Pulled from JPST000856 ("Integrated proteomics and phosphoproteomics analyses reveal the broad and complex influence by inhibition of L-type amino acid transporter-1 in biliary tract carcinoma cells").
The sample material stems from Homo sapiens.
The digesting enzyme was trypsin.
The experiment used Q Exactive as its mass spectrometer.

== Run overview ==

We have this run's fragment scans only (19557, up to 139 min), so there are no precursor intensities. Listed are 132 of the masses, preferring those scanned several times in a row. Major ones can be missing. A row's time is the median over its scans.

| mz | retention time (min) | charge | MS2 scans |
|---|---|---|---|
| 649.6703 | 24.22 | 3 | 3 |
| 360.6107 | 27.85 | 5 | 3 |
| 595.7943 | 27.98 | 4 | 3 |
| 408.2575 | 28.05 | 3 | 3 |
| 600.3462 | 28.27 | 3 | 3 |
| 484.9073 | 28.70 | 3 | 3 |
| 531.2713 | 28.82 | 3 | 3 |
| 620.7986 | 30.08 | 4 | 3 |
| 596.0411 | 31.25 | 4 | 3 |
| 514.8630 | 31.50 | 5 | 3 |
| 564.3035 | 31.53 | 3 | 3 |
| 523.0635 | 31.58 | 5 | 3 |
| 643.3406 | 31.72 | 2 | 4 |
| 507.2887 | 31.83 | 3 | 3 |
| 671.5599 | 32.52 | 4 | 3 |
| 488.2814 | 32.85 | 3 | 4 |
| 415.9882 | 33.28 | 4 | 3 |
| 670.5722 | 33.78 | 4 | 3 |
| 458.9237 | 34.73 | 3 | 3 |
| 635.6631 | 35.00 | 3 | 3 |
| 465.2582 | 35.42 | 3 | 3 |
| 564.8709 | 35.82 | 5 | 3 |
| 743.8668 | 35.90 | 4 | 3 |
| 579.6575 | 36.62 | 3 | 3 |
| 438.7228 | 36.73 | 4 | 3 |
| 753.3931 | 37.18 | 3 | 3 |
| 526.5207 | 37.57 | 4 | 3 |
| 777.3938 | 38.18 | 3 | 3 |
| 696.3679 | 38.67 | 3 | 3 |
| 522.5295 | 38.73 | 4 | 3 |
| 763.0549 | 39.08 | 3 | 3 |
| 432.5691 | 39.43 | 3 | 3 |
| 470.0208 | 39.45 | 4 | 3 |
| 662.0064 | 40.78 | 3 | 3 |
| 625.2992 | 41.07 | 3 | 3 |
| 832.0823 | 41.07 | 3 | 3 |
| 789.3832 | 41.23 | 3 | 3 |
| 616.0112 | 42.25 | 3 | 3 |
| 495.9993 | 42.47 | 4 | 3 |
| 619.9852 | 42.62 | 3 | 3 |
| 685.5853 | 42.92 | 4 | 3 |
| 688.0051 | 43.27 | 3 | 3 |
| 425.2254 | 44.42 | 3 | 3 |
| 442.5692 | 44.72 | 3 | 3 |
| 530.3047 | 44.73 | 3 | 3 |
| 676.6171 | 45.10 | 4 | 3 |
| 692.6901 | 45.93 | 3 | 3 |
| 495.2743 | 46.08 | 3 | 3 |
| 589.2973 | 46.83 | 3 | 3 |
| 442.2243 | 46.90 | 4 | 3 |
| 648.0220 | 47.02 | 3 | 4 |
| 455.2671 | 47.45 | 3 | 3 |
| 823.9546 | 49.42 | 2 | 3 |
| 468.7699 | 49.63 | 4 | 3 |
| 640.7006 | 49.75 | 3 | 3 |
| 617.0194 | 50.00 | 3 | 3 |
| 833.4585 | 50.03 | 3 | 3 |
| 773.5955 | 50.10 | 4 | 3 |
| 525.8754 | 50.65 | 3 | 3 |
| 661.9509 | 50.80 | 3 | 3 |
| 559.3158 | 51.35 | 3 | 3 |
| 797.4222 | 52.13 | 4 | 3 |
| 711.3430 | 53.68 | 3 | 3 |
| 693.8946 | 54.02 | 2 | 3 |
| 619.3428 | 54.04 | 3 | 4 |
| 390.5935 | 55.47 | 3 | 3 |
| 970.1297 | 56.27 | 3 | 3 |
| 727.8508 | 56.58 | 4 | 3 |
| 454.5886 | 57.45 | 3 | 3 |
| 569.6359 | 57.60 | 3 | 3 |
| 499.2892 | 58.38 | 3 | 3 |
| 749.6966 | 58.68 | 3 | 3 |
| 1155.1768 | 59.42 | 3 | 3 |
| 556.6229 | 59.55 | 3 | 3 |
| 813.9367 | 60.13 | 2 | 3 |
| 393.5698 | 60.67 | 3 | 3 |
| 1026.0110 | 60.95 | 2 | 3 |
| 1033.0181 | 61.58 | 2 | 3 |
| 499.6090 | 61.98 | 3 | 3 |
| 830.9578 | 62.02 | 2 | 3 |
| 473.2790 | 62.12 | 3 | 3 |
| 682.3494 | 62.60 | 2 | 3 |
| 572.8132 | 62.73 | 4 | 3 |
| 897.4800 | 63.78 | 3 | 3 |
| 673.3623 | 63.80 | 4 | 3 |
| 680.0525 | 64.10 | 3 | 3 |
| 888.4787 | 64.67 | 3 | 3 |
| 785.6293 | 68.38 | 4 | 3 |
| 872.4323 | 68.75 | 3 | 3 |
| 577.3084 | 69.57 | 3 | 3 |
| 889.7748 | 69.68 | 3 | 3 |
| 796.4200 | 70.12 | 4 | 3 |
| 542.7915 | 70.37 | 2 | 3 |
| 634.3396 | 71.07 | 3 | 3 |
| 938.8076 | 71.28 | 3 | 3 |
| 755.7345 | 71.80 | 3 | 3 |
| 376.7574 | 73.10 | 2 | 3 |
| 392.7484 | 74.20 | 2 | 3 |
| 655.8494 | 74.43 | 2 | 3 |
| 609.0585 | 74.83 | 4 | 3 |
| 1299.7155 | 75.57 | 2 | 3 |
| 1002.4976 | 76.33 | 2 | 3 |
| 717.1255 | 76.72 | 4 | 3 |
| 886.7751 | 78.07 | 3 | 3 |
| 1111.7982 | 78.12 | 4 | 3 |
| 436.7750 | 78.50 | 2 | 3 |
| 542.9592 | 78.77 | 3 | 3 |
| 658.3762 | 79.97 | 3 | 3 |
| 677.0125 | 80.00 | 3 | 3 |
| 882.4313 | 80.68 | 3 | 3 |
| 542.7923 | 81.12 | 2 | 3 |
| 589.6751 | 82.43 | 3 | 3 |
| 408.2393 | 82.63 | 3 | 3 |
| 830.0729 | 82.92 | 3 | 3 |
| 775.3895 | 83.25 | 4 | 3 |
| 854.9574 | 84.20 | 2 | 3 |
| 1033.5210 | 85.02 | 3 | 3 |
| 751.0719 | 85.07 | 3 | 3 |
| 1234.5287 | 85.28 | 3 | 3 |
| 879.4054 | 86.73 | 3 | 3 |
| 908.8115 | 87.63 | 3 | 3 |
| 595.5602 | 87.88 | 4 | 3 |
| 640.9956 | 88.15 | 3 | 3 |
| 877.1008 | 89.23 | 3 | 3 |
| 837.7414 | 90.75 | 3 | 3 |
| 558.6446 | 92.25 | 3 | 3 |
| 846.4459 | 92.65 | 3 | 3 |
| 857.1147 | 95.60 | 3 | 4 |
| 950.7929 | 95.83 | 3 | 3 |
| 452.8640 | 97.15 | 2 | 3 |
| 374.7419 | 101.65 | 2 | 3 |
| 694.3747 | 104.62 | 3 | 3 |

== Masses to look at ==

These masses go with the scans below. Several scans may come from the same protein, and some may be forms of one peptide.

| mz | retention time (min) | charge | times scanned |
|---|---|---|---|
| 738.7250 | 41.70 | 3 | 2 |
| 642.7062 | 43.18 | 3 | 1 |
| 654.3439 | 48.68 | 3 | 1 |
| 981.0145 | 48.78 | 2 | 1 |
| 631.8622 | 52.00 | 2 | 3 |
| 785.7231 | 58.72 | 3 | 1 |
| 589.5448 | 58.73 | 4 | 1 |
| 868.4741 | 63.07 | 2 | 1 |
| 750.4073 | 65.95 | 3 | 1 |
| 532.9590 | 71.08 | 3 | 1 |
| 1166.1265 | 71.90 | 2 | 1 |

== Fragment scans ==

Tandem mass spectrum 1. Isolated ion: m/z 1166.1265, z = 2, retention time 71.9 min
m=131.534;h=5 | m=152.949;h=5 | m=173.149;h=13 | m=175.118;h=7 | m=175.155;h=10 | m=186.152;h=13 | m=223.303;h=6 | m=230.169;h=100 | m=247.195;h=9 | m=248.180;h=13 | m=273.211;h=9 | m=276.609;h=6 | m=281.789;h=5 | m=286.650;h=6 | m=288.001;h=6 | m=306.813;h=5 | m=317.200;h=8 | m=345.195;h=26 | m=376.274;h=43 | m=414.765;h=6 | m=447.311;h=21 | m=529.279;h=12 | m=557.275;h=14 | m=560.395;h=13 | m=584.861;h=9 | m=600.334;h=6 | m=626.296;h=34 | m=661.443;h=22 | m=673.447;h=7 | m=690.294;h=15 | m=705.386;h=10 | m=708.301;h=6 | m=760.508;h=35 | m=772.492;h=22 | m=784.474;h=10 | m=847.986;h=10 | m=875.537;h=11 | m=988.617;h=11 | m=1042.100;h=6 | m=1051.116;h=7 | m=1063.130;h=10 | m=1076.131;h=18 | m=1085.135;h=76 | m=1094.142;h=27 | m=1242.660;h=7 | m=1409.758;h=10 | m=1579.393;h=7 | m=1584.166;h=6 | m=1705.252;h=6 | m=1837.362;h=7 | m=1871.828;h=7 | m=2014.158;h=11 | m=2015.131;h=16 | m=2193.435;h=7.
Plausible peptides:
1) [+229.1629]-DM[+15.9949]ES[+79.9663]PTK[+229.1629]LDVTLAK[+229.1629] | very likely, 90%
2) [+229.1629]-DM[+15.9949]ESPT[+79.9663]K[+229.1629]LDVTLAK[+229.1629] | long shot, 5%
From: Microtubule-associated protein 4 (MAP4, P27816)
Fragment assignments (first sequence):
| m/z | ion |
|---|---|
| 230.169 | intact tag |
| 317.200 | a1 |
| 345.195 | b1 |
| 376.274 | y1 |
| 447.311 | y2 |
| 557.275 | b3-64 |
| 560.395 | y3 |
| 661.443 | y4 |
| 673.447 | y8^2 |
| 690.294 | b4-98 |
| 760.508 | y5 |
| 772.492 | y10^2 |
| 784.474 | internal PTK[+229.1629]LD |
| 875.537 | y6 |
| 988.617 | y7 |

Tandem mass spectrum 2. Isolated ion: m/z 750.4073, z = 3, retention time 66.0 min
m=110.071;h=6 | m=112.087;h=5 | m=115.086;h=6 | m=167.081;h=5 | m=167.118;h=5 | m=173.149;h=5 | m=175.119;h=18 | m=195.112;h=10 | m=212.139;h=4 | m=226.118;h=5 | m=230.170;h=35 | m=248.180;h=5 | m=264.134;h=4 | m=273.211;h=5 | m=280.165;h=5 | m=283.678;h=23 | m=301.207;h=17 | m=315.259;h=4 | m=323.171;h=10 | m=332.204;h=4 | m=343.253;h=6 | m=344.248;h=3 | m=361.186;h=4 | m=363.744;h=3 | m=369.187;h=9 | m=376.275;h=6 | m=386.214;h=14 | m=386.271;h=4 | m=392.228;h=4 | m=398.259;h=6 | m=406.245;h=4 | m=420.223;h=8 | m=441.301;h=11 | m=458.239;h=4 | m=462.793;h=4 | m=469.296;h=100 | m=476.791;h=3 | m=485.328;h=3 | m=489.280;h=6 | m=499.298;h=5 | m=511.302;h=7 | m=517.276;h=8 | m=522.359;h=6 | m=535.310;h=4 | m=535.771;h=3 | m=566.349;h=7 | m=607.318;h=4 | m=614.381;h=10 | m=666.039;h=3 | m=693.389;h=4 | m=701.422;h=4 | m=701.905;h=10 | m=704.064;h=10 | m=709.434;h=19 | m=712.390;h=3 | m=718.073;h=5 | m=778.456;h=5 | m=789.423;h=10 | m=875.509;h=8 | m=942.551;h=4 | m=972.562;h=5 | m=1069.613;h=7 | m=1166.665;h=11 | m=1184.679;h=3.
Plausible peptides:
1) [+229.1629]-APAPPPPQPPPPS[+79.9663]PLIPNR | near certain, 99%
From: Protein cordon-bleu (COBL, O75128)
Fragment assignments:
| m/z | ion |
|---|---|
| 112.087 | imm. R-17 |
| 167.118 | internal PP-28 |
| 175.119 | y1 |
| 195.112 | internal PP |
| 226.118 | internal PQ |
| 230.170 | intact tag |
| 273.211 | a1 |
| 301.207 | b1 |
| 323.171 | internal PPQ |
| 369.187 | y3-17 |
| 386.214 | y3 |
| 398.259 | b2 |
| 420.223 | internal PPPQ |
| 441.301 | a3 |
| 469.296 | b3 |
| 499.298 | y4 |
| 517.276 | internal PPPPQ |
| 535.310 | y10-98^2 |
| 535.771 | y9^2 |
| 566.349 | b4 |
| 709.434 | y6 |
| 778.456 | y7-98 |
| 875.509 | y8-98 |
| 972.562 | y9-98 |
| 1069.613 | y10-98 |
| 1166.665 | y11-98 |

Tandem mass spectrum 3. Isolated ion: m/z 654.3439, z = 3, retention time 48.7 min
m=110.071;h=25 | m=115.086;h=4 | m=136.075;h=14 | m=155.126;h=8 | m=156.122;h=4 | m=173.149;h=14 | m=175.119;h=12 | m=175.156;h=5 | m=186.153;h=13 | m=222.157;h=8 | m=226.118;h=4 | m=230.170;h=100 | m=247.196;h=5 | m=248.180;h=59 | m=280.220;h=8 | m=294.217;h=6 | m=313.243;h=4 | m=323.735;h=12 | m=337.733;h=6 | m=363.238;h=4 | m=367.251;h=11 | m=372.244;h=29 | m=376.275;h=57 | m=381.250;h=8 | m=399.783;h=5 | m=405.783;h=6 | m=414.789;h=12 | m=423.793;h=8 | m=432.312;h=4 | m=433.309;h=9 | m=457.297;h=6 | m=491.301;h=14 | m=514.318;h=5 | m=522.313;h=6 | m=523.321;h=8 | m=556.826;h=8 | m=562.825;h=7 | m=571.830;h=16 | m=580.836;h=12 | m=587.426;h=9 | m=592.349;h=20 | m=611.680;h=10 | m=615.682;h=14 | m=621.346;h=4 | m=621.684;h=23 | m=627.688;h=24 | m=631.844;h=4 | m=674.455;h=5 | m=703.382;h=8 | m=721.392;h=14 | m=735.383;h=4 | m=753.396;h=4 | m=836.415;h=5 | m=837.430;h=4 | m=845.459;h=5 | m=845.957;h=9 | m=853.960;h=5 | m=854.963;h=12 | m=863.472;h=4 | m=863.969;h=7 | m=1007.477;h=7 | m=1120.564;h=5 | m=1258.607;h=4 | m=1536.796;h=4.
Plausible peptides:
1) [+229.1629]-K[+229.1629]SS[+79.9663]LGNDETDK[+229.1629] | near certain, 99%
From: Protein cordon-bleu (COBL, O75128)
Fragment assignments:
| m/z | ion |
|---|---|
| 230.170 | intact tag |
| 294.217 | b1^2 |
| 337.733 | b2^2 |
| 372.244 | b3-98^2 |
| 376.275 | y1 |
| 457.297 | b5-98^2 |
| 491.301 | y2 |
| 514.318 | b6-98^2 |
| 571.830 | b7-98^2 |
| 587.426 | b1 |
| 592.349 | y3 |
| 621.684 | precursor-98^3 |
| 674.455 | b2 |
| 703.382 | y4-18 |
| 721.392 | y4 |
| 836.415 | y5 |
| 1007.477 | y7 |
| 1120.564 | y8 |

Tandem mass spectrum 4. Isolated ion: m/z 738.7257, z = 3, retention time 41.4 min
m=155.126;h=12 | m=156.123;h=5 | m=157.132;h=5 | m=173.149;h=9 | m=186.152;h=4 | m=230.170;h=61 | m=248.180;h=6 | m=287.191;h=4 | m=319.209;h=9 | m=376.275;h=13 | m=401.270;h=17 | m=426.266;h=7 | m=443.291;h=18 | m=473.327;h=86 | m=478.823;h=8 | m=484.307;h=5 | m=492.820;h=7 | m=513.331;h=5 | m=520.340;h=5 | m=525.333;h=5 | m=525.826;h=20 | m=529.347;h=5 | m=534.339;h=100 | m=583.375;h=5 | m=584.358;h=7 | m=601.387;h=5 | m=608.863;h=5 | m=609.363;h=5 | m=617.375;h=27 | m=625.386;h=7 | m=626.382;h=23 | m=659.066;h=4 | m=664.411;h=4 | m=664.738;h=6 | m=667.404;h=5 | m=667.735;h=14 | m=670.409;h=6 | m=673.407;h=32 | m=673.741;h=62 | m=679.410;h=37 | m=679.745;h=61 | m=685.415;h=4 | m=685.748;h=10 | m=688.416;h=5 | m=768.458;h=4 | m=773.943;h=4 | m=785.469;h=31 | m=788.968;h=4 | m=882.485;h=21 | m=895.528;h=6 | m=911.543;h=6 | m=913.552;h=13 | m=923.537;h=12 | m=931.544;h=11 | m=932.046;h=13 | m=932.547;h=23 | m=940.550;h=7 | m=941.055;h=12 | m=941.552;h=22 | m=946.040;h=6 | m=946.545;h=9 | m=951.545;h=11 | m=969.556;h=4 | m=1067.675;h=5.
Plausible peptides:
1) [+229.1629]-GRPSK[+229.1629]T[+79.9663]PS[+79.9663]PSQPK[+229.1629] | very likely, 95%
From: Sister chromatid cohesion protein PDS5 homolog B (PDS5B, Q9NTI5)
Fragment assignments:
| m/z | ion |
|---|---|
| 230.170 | intact tag |
| 287.191 | b1 |
| 376.275 | y1 |
| 426.266 | b2-17 |
| 443.291 | b2 |
| 473.327 | y2 |
| 484.307 | b5-17^2 |
| 492.820 | b5^2 |
| 534.339 | b6-98^2 |
| 583.375 | y3-18 |
| 584.358 | y3-17 |
| 601.387 | y3 |
| 609.363 | b4-18 |
| 670.409 | y4-18 |
| 688.416 | y4 |
| 785.469 | y5 |
| 951.545 | y7-98 |
| 1067.675 | b6-98 |

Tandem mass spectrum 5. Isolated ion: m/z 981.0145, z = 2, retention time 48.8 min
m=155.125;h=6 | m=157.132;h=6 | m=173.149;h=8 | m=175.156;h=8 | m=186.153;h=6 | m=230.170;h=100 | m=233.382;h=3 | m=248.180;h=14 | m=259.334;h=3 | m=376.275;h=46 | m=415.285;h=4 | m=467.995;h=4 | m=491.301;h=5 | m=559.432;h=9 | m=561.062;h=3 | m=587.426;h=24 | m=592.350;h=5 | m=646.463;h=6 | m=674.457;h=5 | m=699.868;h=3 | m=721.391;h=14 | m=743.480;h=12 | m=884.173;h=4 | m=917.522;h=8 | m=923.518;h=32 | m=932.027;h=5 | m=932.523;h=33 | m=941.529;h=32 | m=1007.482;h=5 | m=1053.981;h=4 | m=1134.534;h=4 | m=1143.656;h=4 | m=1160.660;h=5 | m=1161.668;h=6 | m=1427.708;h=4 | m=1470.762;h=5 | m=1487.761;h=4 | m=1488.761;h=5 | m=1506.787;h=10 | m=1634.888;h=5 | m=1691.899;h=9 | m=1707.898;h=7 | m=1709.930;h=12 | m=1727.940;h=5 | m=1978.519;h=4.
The same neutral mass as scan 3, at another charge and at about the same time. The peaks in common include that scan's b1, b2, y1, y2, y3, y4 and y7.
Plausible peptides:
1) [+229.1629]-K[+229.1629]SS[+79.9663]LGNDETDK[+229.1629] | very likely, 95%
From: Protein cordon-bleu (COBL, O75128)
Fragment assignments:
| m/z | ion |
|---|---|
| 230.170 | intact tag |
| 376.275 | y1 |
| 491.301 | y2 |
| 559.432 | a1 |
| 587.426 | b1 |
| 592.350 | y3 |
| 646.463 | a2 |
| 674.457 | b2 |
| 721.391 | y4 |
| 743.480 | b3-98 |
| 932.027 | precursor-98^2 |
| 1007.482 | y7 |
| 1487.761 | b10-98 |
| 1488.761 | b10-98 iso1 |

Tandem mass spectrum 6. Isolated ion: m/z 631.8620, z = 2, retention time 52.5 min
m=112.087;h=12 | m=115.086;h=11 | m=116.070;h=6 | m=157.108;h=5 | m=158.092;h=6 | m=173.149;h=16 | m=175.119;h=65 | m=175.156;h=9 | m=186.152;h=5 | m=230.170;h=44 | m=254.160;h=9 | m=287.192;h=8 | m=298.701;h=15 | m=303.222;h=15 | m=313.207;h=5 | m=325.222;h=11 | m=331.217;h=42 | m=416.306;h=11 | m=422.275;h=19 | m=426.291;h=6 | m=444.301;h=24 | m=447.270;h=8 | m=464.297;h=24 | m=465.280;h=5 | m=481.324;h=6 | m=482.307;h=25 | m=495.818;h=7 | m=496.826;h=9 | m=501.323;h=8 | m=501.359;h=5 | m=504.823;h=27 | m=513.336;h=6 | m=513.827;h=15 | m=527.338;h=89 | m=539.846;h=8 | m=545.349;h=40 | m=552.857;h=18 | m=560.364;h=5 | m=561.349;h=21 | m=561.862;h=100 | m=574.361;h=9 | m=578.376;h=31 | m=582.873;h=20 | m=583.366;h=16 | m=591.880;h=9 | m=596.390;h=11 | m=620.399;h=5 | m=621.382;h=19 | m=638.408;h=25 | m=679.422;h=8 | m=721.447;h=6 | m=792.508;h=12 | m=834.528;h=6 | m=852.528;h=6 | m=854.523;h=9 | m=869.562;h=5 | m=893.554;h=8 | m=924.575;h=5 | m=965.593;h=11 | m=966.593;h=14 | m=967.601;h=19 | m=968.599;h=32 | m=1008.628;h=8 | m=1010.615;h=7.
Plausible peptides:
1) [+229.1629]-T[+79.9663]LTPPLRR | likely, 65%
2) [+229.1629]-TLT[+79.9663]PPLRR | long shot, 30%
From: Zinc finger CCCH domain-containing protein 13 (ZC3H13, Q5T200)
Fragment assignments (first sequence):
| m/z | ion |
|---|---|
| 112.087 | imm. R-17 |
| 157.108 | y1-18 |
| 158.092 | y1-17 |
| 175.119 | y1 |
| 230.170 | intact tag |
| 313.207 | y2-18 |
| 331.217 | y2 |
| 426.291 | b2-98 |
| 444.301 | y3 |
| 464.297 | internal PPLR |
| 495.818 | b7-98^2 |
| 527.338 | b3-98 |
| 582.873 | precursor-98^2 |
| 621.382 | y5-17 |
| 638.408 | y5 |
| 721.447 | b5-98 |
| 834.528 | b6-98 |
| 852.528 | y7 |

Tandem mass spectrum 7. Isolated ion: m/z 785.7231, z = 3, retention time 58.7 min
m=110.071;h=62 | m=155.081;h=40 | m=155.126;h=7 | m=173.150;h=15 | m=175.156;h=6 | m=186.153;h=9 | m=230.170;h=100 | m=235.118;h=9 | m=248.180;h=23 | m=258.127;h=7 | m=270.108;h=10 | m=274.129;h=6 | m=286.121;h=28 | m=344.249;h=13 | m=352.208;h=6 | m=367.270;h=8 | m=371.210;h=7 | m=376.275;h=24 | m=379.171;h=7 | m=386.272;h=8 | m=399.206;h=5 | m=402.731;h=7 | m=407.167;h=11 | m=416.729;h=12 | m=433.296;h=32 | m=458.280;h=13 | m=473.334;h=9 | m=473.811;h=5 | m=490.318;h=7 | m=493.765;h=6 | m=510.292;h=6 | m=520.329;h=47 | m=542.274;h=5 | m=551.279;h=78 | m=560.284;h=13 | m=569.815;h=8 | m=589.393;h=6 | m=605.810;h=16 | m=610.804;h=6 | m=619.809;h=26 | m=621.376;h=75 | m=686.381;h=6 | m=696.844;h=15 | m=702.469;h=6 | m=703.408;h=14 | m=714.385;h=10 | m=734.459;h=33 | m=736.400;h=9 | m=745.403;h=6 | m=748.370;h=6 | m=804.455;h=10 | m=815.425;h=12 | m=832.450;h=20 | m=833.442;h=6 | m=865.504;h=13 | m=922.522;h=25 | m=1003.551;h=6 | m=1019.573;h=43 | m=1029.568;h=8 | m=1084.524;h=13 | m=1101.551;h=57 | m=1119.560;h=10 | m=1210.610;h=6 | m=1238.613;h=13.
Plausible peptides:
1) [+229.1629]-RTFS[+79.9663]EPGDHPGMLTSGK[+229.1629] | likely, 70%
2) [+229.1629]-RT[+79.9663]FSEPGDHPGMLTSGK[+229.1629] | long shot, 30%
From: Uridine-cytidine kinase 1 (UCK1, Q9HA47)
Fragment assignments (first sequence):
| m/z | ion |
|---|---|
| 110.071 | imm. H |
| 155.081 | internal PG |
| 230.170 | intact tag |
| 235.118 | internal HP |
| 270.108 | internal PGD |
| 286.121 | internal PGM |
| 352.208 | b4-98^2 |
| 376.275 | y1 |
| 386.272 | b1 |
| 399.206 | internal PGML |
| 407.167 | internal PGDH |
| 416.729 | b5-98^2 |
| 433.296 | y2 |
| 493.765 | b7-98^2 |
| 510.292 | y8^2 |
| 520.329 | y3 |
| 551.279 | b8-98^2 |
| 569.815 | y9-18^2 |
| 619.809 | b9-98^2 |
| 621.376 | y4 |
| 696.844 | b11-98^2 |
| 703.408 | b4-98 |
| 734.459 | y5 |
| 832.450 | b5-98 |
| 865.504 | y6 |
| 922.522 | y7 |
| 1019.573 | y8 |
| 1101.551 | b8-98 |
| 1238.613 | b9-98 |

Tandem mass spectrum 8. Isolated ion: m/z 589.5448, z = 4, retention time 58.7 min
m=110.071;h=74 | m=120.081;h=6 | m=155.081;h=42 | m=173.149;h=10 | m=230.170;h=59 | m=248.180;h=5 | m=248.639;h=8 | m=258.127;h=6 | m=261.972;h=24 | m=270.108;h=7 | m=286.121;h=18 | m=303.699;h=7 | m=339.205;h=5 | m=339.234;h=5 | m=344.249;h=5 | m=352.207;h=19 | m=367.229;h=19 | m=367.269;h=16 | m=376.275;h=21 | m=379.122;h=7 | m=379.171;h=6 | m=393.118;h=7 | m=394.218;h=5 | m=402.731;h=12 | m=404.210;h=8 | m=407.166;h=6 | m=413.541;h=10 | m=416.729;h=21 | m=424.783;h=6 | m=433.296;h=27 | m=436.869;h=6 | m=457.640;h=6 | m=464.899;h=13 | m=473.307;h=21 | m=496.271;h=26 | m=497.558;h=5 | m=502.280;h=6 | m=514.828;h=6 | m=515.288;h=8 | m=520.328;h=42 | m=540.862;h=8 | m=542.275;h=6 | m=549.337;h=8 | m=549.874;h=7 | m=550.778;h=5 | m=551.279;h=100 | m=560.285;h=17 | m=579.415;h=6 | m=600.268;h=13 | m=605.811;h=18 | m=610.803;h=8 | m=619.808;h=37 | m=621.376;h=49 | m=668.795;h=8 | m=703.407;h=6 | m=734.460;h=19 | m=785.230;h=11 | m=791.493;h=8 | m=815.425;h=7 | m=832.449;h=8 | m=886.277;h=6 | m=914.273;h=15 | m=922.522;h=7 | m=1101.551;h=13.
Plausible peptides:
1) [+229.1629]-RTFS[+79.9663]EPGDHPGMLTSGK[+229.1629] | very likely, 85%
2) [+229.1629]-RT[+79.9663]FSEPGDHPGMLTSGK[+229.1629] | long shot, 15%
From: Uridine-cytidine kinase 1 (UCK1, Q9HA47)
Fragment assignments (first sequence):
| m/z | ion |
|---|---|
| 110.071 | imm. H |
| 120.081 | imm. F |
| 155.081 | internal PG |
| 230.170 | intact tag |
| 270.108 | internal PGD |
| 286.121 | internal PGM |
| 352.207 | b4-98^2 |
| 376.275 | y1 |
| 407.166 | internal PGDH |
| 416.729 | b5-98^2 |
| 433.296 | y2 |
| 497.558 | b11^3 |
| 520.328 | y3 |
| 551.279 | b8-98^2 |
| 600.268 | b8^2 |
| 619.808 | b9-98^2 |
| 621.376 | y4 |
| 668.795 | b9^2 |
| 703.407 | b4-98 |
| 734.460 | y5 |
| 832.449 | b5-98 |
| 922.522 | y7 |
| 1101.551 | b8-98 |

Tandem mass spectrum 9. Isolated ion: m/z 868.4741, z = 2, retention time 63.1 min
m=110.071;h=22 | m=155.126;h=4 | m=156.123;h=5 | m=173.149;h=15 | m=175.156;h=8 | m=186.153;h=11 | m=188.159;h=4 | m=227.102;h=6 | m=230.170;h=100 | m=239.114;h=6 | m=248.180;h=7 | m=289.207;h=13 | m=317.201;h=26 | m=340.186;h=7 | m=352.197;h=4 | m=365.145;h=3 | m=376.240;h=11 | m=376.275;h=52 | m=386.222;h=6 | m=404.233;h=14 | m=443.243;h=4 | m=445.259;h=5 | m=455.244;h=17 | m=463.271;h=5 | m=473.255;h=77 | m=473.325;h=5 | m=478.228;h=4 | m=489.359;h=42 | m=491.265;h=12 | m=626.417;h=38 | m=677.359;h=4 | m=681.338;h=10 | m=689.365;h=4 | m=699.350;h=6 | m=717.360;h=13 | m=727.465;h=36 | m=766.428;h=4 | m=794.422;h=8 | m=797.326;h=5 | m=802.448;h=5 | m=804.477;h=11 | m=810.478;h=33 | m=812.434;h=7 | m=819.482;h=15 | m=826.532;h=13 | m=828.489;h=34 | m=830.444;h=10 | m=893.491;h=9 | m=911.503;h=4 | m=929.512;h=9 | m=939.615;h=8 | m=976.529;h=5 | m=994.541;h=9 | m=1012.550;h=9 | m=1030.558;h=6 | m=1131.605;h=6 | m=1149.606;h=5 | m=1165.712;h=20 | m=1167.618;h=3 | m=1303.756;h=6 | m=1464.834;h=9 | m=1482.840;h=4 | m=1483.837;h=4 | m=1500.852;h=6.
Plausible peptides:
1) [+229.1629]-SSS[+79.9663]PELVTHLK[+229.1629] | near certain, 99%
From: Rho GTPase-activating protein 1 (ARHGAP1, Q07960)
Fragment assignments:
| m/z | ion |
|---|---|
| 110.071 | imm. H |
| 227.102 | internal PE |
| 230.170 | intact tag |
| 239.114 | internal TH |
| 289.207 | a1 |
| 317.201 | b1 |
| 340.186 | internal PEL |
| 352.197 | internal THL |
| 376.240 | a2 |
| 376.275 | y1 |
| 386.222 | b2-18 |
| 404.233 | b2 |
| 473.255 | b3-98 |
| 489.359 | y2 |
| 626.417 | y3 |
| 677.359 | internal PELVTH |
| 699.350 | b5-98 |
| 727.465 | y4 |
| 797.326 | b5 |
| 812.434 | b6-98 |
| 819.482 | precursor-98^2 |
| 826.532 | y5 |
| 911.503 | b7-98 |
| 939.615 | y6 |
| 1012.550 | b8-98 |
| 1149.606 | b9-98 |
| 1165.712 | y8 |

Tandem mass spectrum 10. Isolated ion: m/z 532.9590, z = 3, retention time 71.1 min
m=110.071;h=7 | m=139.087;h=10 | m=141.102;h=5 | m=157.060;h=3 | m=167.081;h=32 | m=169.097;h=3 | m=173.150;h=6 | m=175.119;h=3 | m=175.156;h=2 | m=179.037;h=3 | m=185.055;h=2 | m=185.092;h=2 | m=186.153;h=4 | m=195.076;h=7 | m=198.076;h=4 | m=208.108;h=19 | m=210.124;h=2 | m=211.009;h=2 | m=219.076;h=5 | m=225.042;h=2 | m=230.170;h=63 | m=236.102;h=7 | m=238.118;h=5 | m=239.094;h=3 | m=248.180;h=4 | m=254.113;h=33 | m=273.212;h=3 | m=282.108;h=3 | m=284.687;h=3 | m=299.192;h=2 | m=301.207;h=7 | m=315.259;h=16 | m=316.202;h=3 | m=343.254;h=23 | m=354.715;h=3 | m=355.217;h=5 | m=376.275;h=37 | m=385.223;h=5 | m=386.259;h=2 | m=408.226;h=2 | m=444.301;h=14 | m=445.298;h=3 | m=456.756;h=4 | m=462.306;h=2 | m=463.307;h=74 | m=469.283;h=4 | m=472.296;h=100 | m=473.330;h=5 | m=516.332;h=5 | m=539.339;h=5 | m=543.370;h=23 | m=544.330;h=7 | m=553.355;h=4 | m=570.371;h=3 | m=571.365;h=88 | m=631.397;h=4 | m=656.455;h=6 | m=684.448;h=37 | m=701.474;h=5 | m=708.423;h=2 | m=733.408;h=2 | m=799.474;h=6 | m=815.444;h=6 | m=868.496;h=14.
Plausible peptides:
1) [+229.1629]-IEVLDS[+79.9663]PASK[+229.1629] | near certain, 99%
From: NOP protein chaperone 1 (NOPCHAP1, Q8N5I9)
Fragment assignments:
| m/z | ion |
|---|---|
| 141.102 | internal PA-28 |
| 169.097 | internal PA |
| 230.170 | intact tag |
| 315.259 | a1 |
| 316.202 | y4^2 |
| 343.254 | b1 |
| 376.275 | y1 |
| 408.226 | y6-98^2 |
| 444.301 | a2 |
| 445.298 | y2-18 |
| 463.307 | y2 |
| 472.296 | b2 |
| 516.332 | y3-18 |
| 543.370 | a3 |
| 553.355 | b3-18 |
| 571.365 | b3 |
| 631.397 | y4 |
| 656.455 | a4 |
| 684.448 | b4 |
| 799.474 | b5 |
| 815.444 | y6-98 |
| 868.496 | b6-98 |

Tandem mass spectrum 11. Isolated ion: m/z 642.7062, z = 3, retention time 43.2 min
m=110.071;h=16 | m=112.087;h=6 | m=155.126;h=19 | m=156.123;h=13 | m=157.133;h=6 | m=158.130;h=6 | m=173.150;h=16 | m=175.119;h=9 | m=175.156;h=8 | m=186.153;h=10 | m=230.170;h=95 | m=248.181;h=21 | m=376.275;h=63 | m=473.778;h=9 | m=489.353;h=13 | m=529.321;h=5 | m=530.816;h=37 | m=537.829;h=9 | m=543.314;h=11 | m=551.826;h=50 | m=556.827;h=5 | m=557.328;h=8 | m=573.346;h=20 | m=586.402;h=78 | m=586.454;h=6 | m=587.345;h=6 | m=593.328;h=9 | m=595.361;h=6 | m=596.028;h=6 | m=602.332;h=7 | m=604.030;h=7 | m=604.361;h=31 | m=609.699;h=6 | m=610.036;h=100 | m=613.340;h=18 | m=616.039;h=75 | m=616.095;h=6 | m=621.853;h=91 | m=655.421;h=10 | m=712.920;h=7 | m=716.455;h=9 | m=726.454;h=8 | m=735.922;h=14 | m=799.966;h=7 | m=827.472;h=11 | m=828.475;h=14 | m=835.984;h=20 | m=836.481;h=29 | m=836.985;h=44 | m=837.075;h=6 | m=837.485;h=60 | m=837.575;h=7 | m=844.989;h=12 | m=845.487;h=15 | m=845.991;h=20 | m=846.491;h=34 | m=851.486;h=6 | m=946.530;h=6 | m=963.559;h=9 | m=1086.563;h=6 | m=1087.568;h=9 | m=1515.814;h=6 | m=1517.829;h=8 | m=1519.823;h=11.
Plausible peptides:
1) [+229.1629]-K[+229.1629]ETERAS[+79.9663]PIK[+229.1629] | near certain, 99%
From: Microtubule-associated protein 4 (MAP4, P27816)
Fragment assignments:
| m/z | ion |
|---|---|
| 112.087 | imm. R-17 |
| 473.778 | b4^2 |
| 489.353 | y2 |
| 543.314 | b5-17^2 |
| 551.826 | b5^2 |
| 556.827 | y8-98^2 |
| 586.402 | y3 |
| 587.345 | b6^2 |
| 610.036 | precursor-98^3 |
| 621.853 | b7-98^2 |
| 655.421 | y4-98 |
| 716.455 | b2 |
| 726.454 | y5-98 |

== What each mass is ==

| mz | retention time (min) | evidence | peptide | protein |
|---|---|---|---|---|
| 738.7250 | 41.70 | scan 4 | [+229.1629]-GRPSK[+229.1629]T[+79.9663]PS[+79.9663]PSQPK[+229.1629] | PDS5B |
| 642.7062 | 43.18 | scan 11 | [+229.1629]-K[+229.1629]ETERAS[+79.9663]PIK[+229.1629] | MAP4 |
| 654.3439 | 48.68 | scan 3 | [+229.1629]-K[+229.1629]SS[+79.9663]LGNDETDK[+229.1629] | COBL |
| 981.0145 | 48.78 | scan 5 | [+229.1629]-K[+229.1629]SS[+79.9663]LGNDETDK[+229.1629] | COBL |
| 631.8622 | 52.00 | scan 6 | [+229.1629]-T[+79.9663]LTPPLRR (site uncertain) | ZC3H13 |
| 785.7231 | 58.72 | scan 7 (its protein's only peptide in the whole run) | [+229.1629]-RTFS[+79.9663]EPGDHPGMLTSGK[+229.1629] (site uncertain) | UCK1 (rests on one peptide) |
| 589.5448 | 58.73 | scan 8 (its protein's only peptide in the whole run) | [+229.1629]-RTFS[+79.9663]EPGDHPGMLTSGK[+229.1629] (site uncertain) | UCK1 (rests on one peptide) |
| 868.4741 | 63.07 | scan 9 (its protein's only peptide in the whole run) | [+229.1629]-SSS[+79.9663]PELVTHLK[+229.1629] | ARHGAP1 (rests on one peptide) |
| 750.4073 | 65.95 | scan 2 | [+229.1629]-APAPPPPQPPPPS[+79.9663]PLIPNR | COBL |
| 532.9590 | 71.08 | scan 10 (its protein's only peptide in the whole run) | [+229.1629]-IEVLDS[+79.9663]PASK[+229.1629] | NOPCHAP1 (rests on one peptide) |
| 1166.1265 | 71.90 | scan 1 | [+229.1629]-DM[+15.9949]ES[+79.9663]PTK[+229.1629]LDVTLAK[+229.1629] (site uncertain) | MAP4 |

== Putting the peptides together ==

- Scans 1 and 11: 2 peptides of Microtubule-associated protein 4 (MAP4, P27816). These scans cover residues 277-290 and 352-361 of its 1152 residues.
- Scans 2, 3 and 5: 2 peptides of Protein cordon-bleu (COBL, O75128). These scans cover residues 233-243 and 335-353 of its 1261 residues.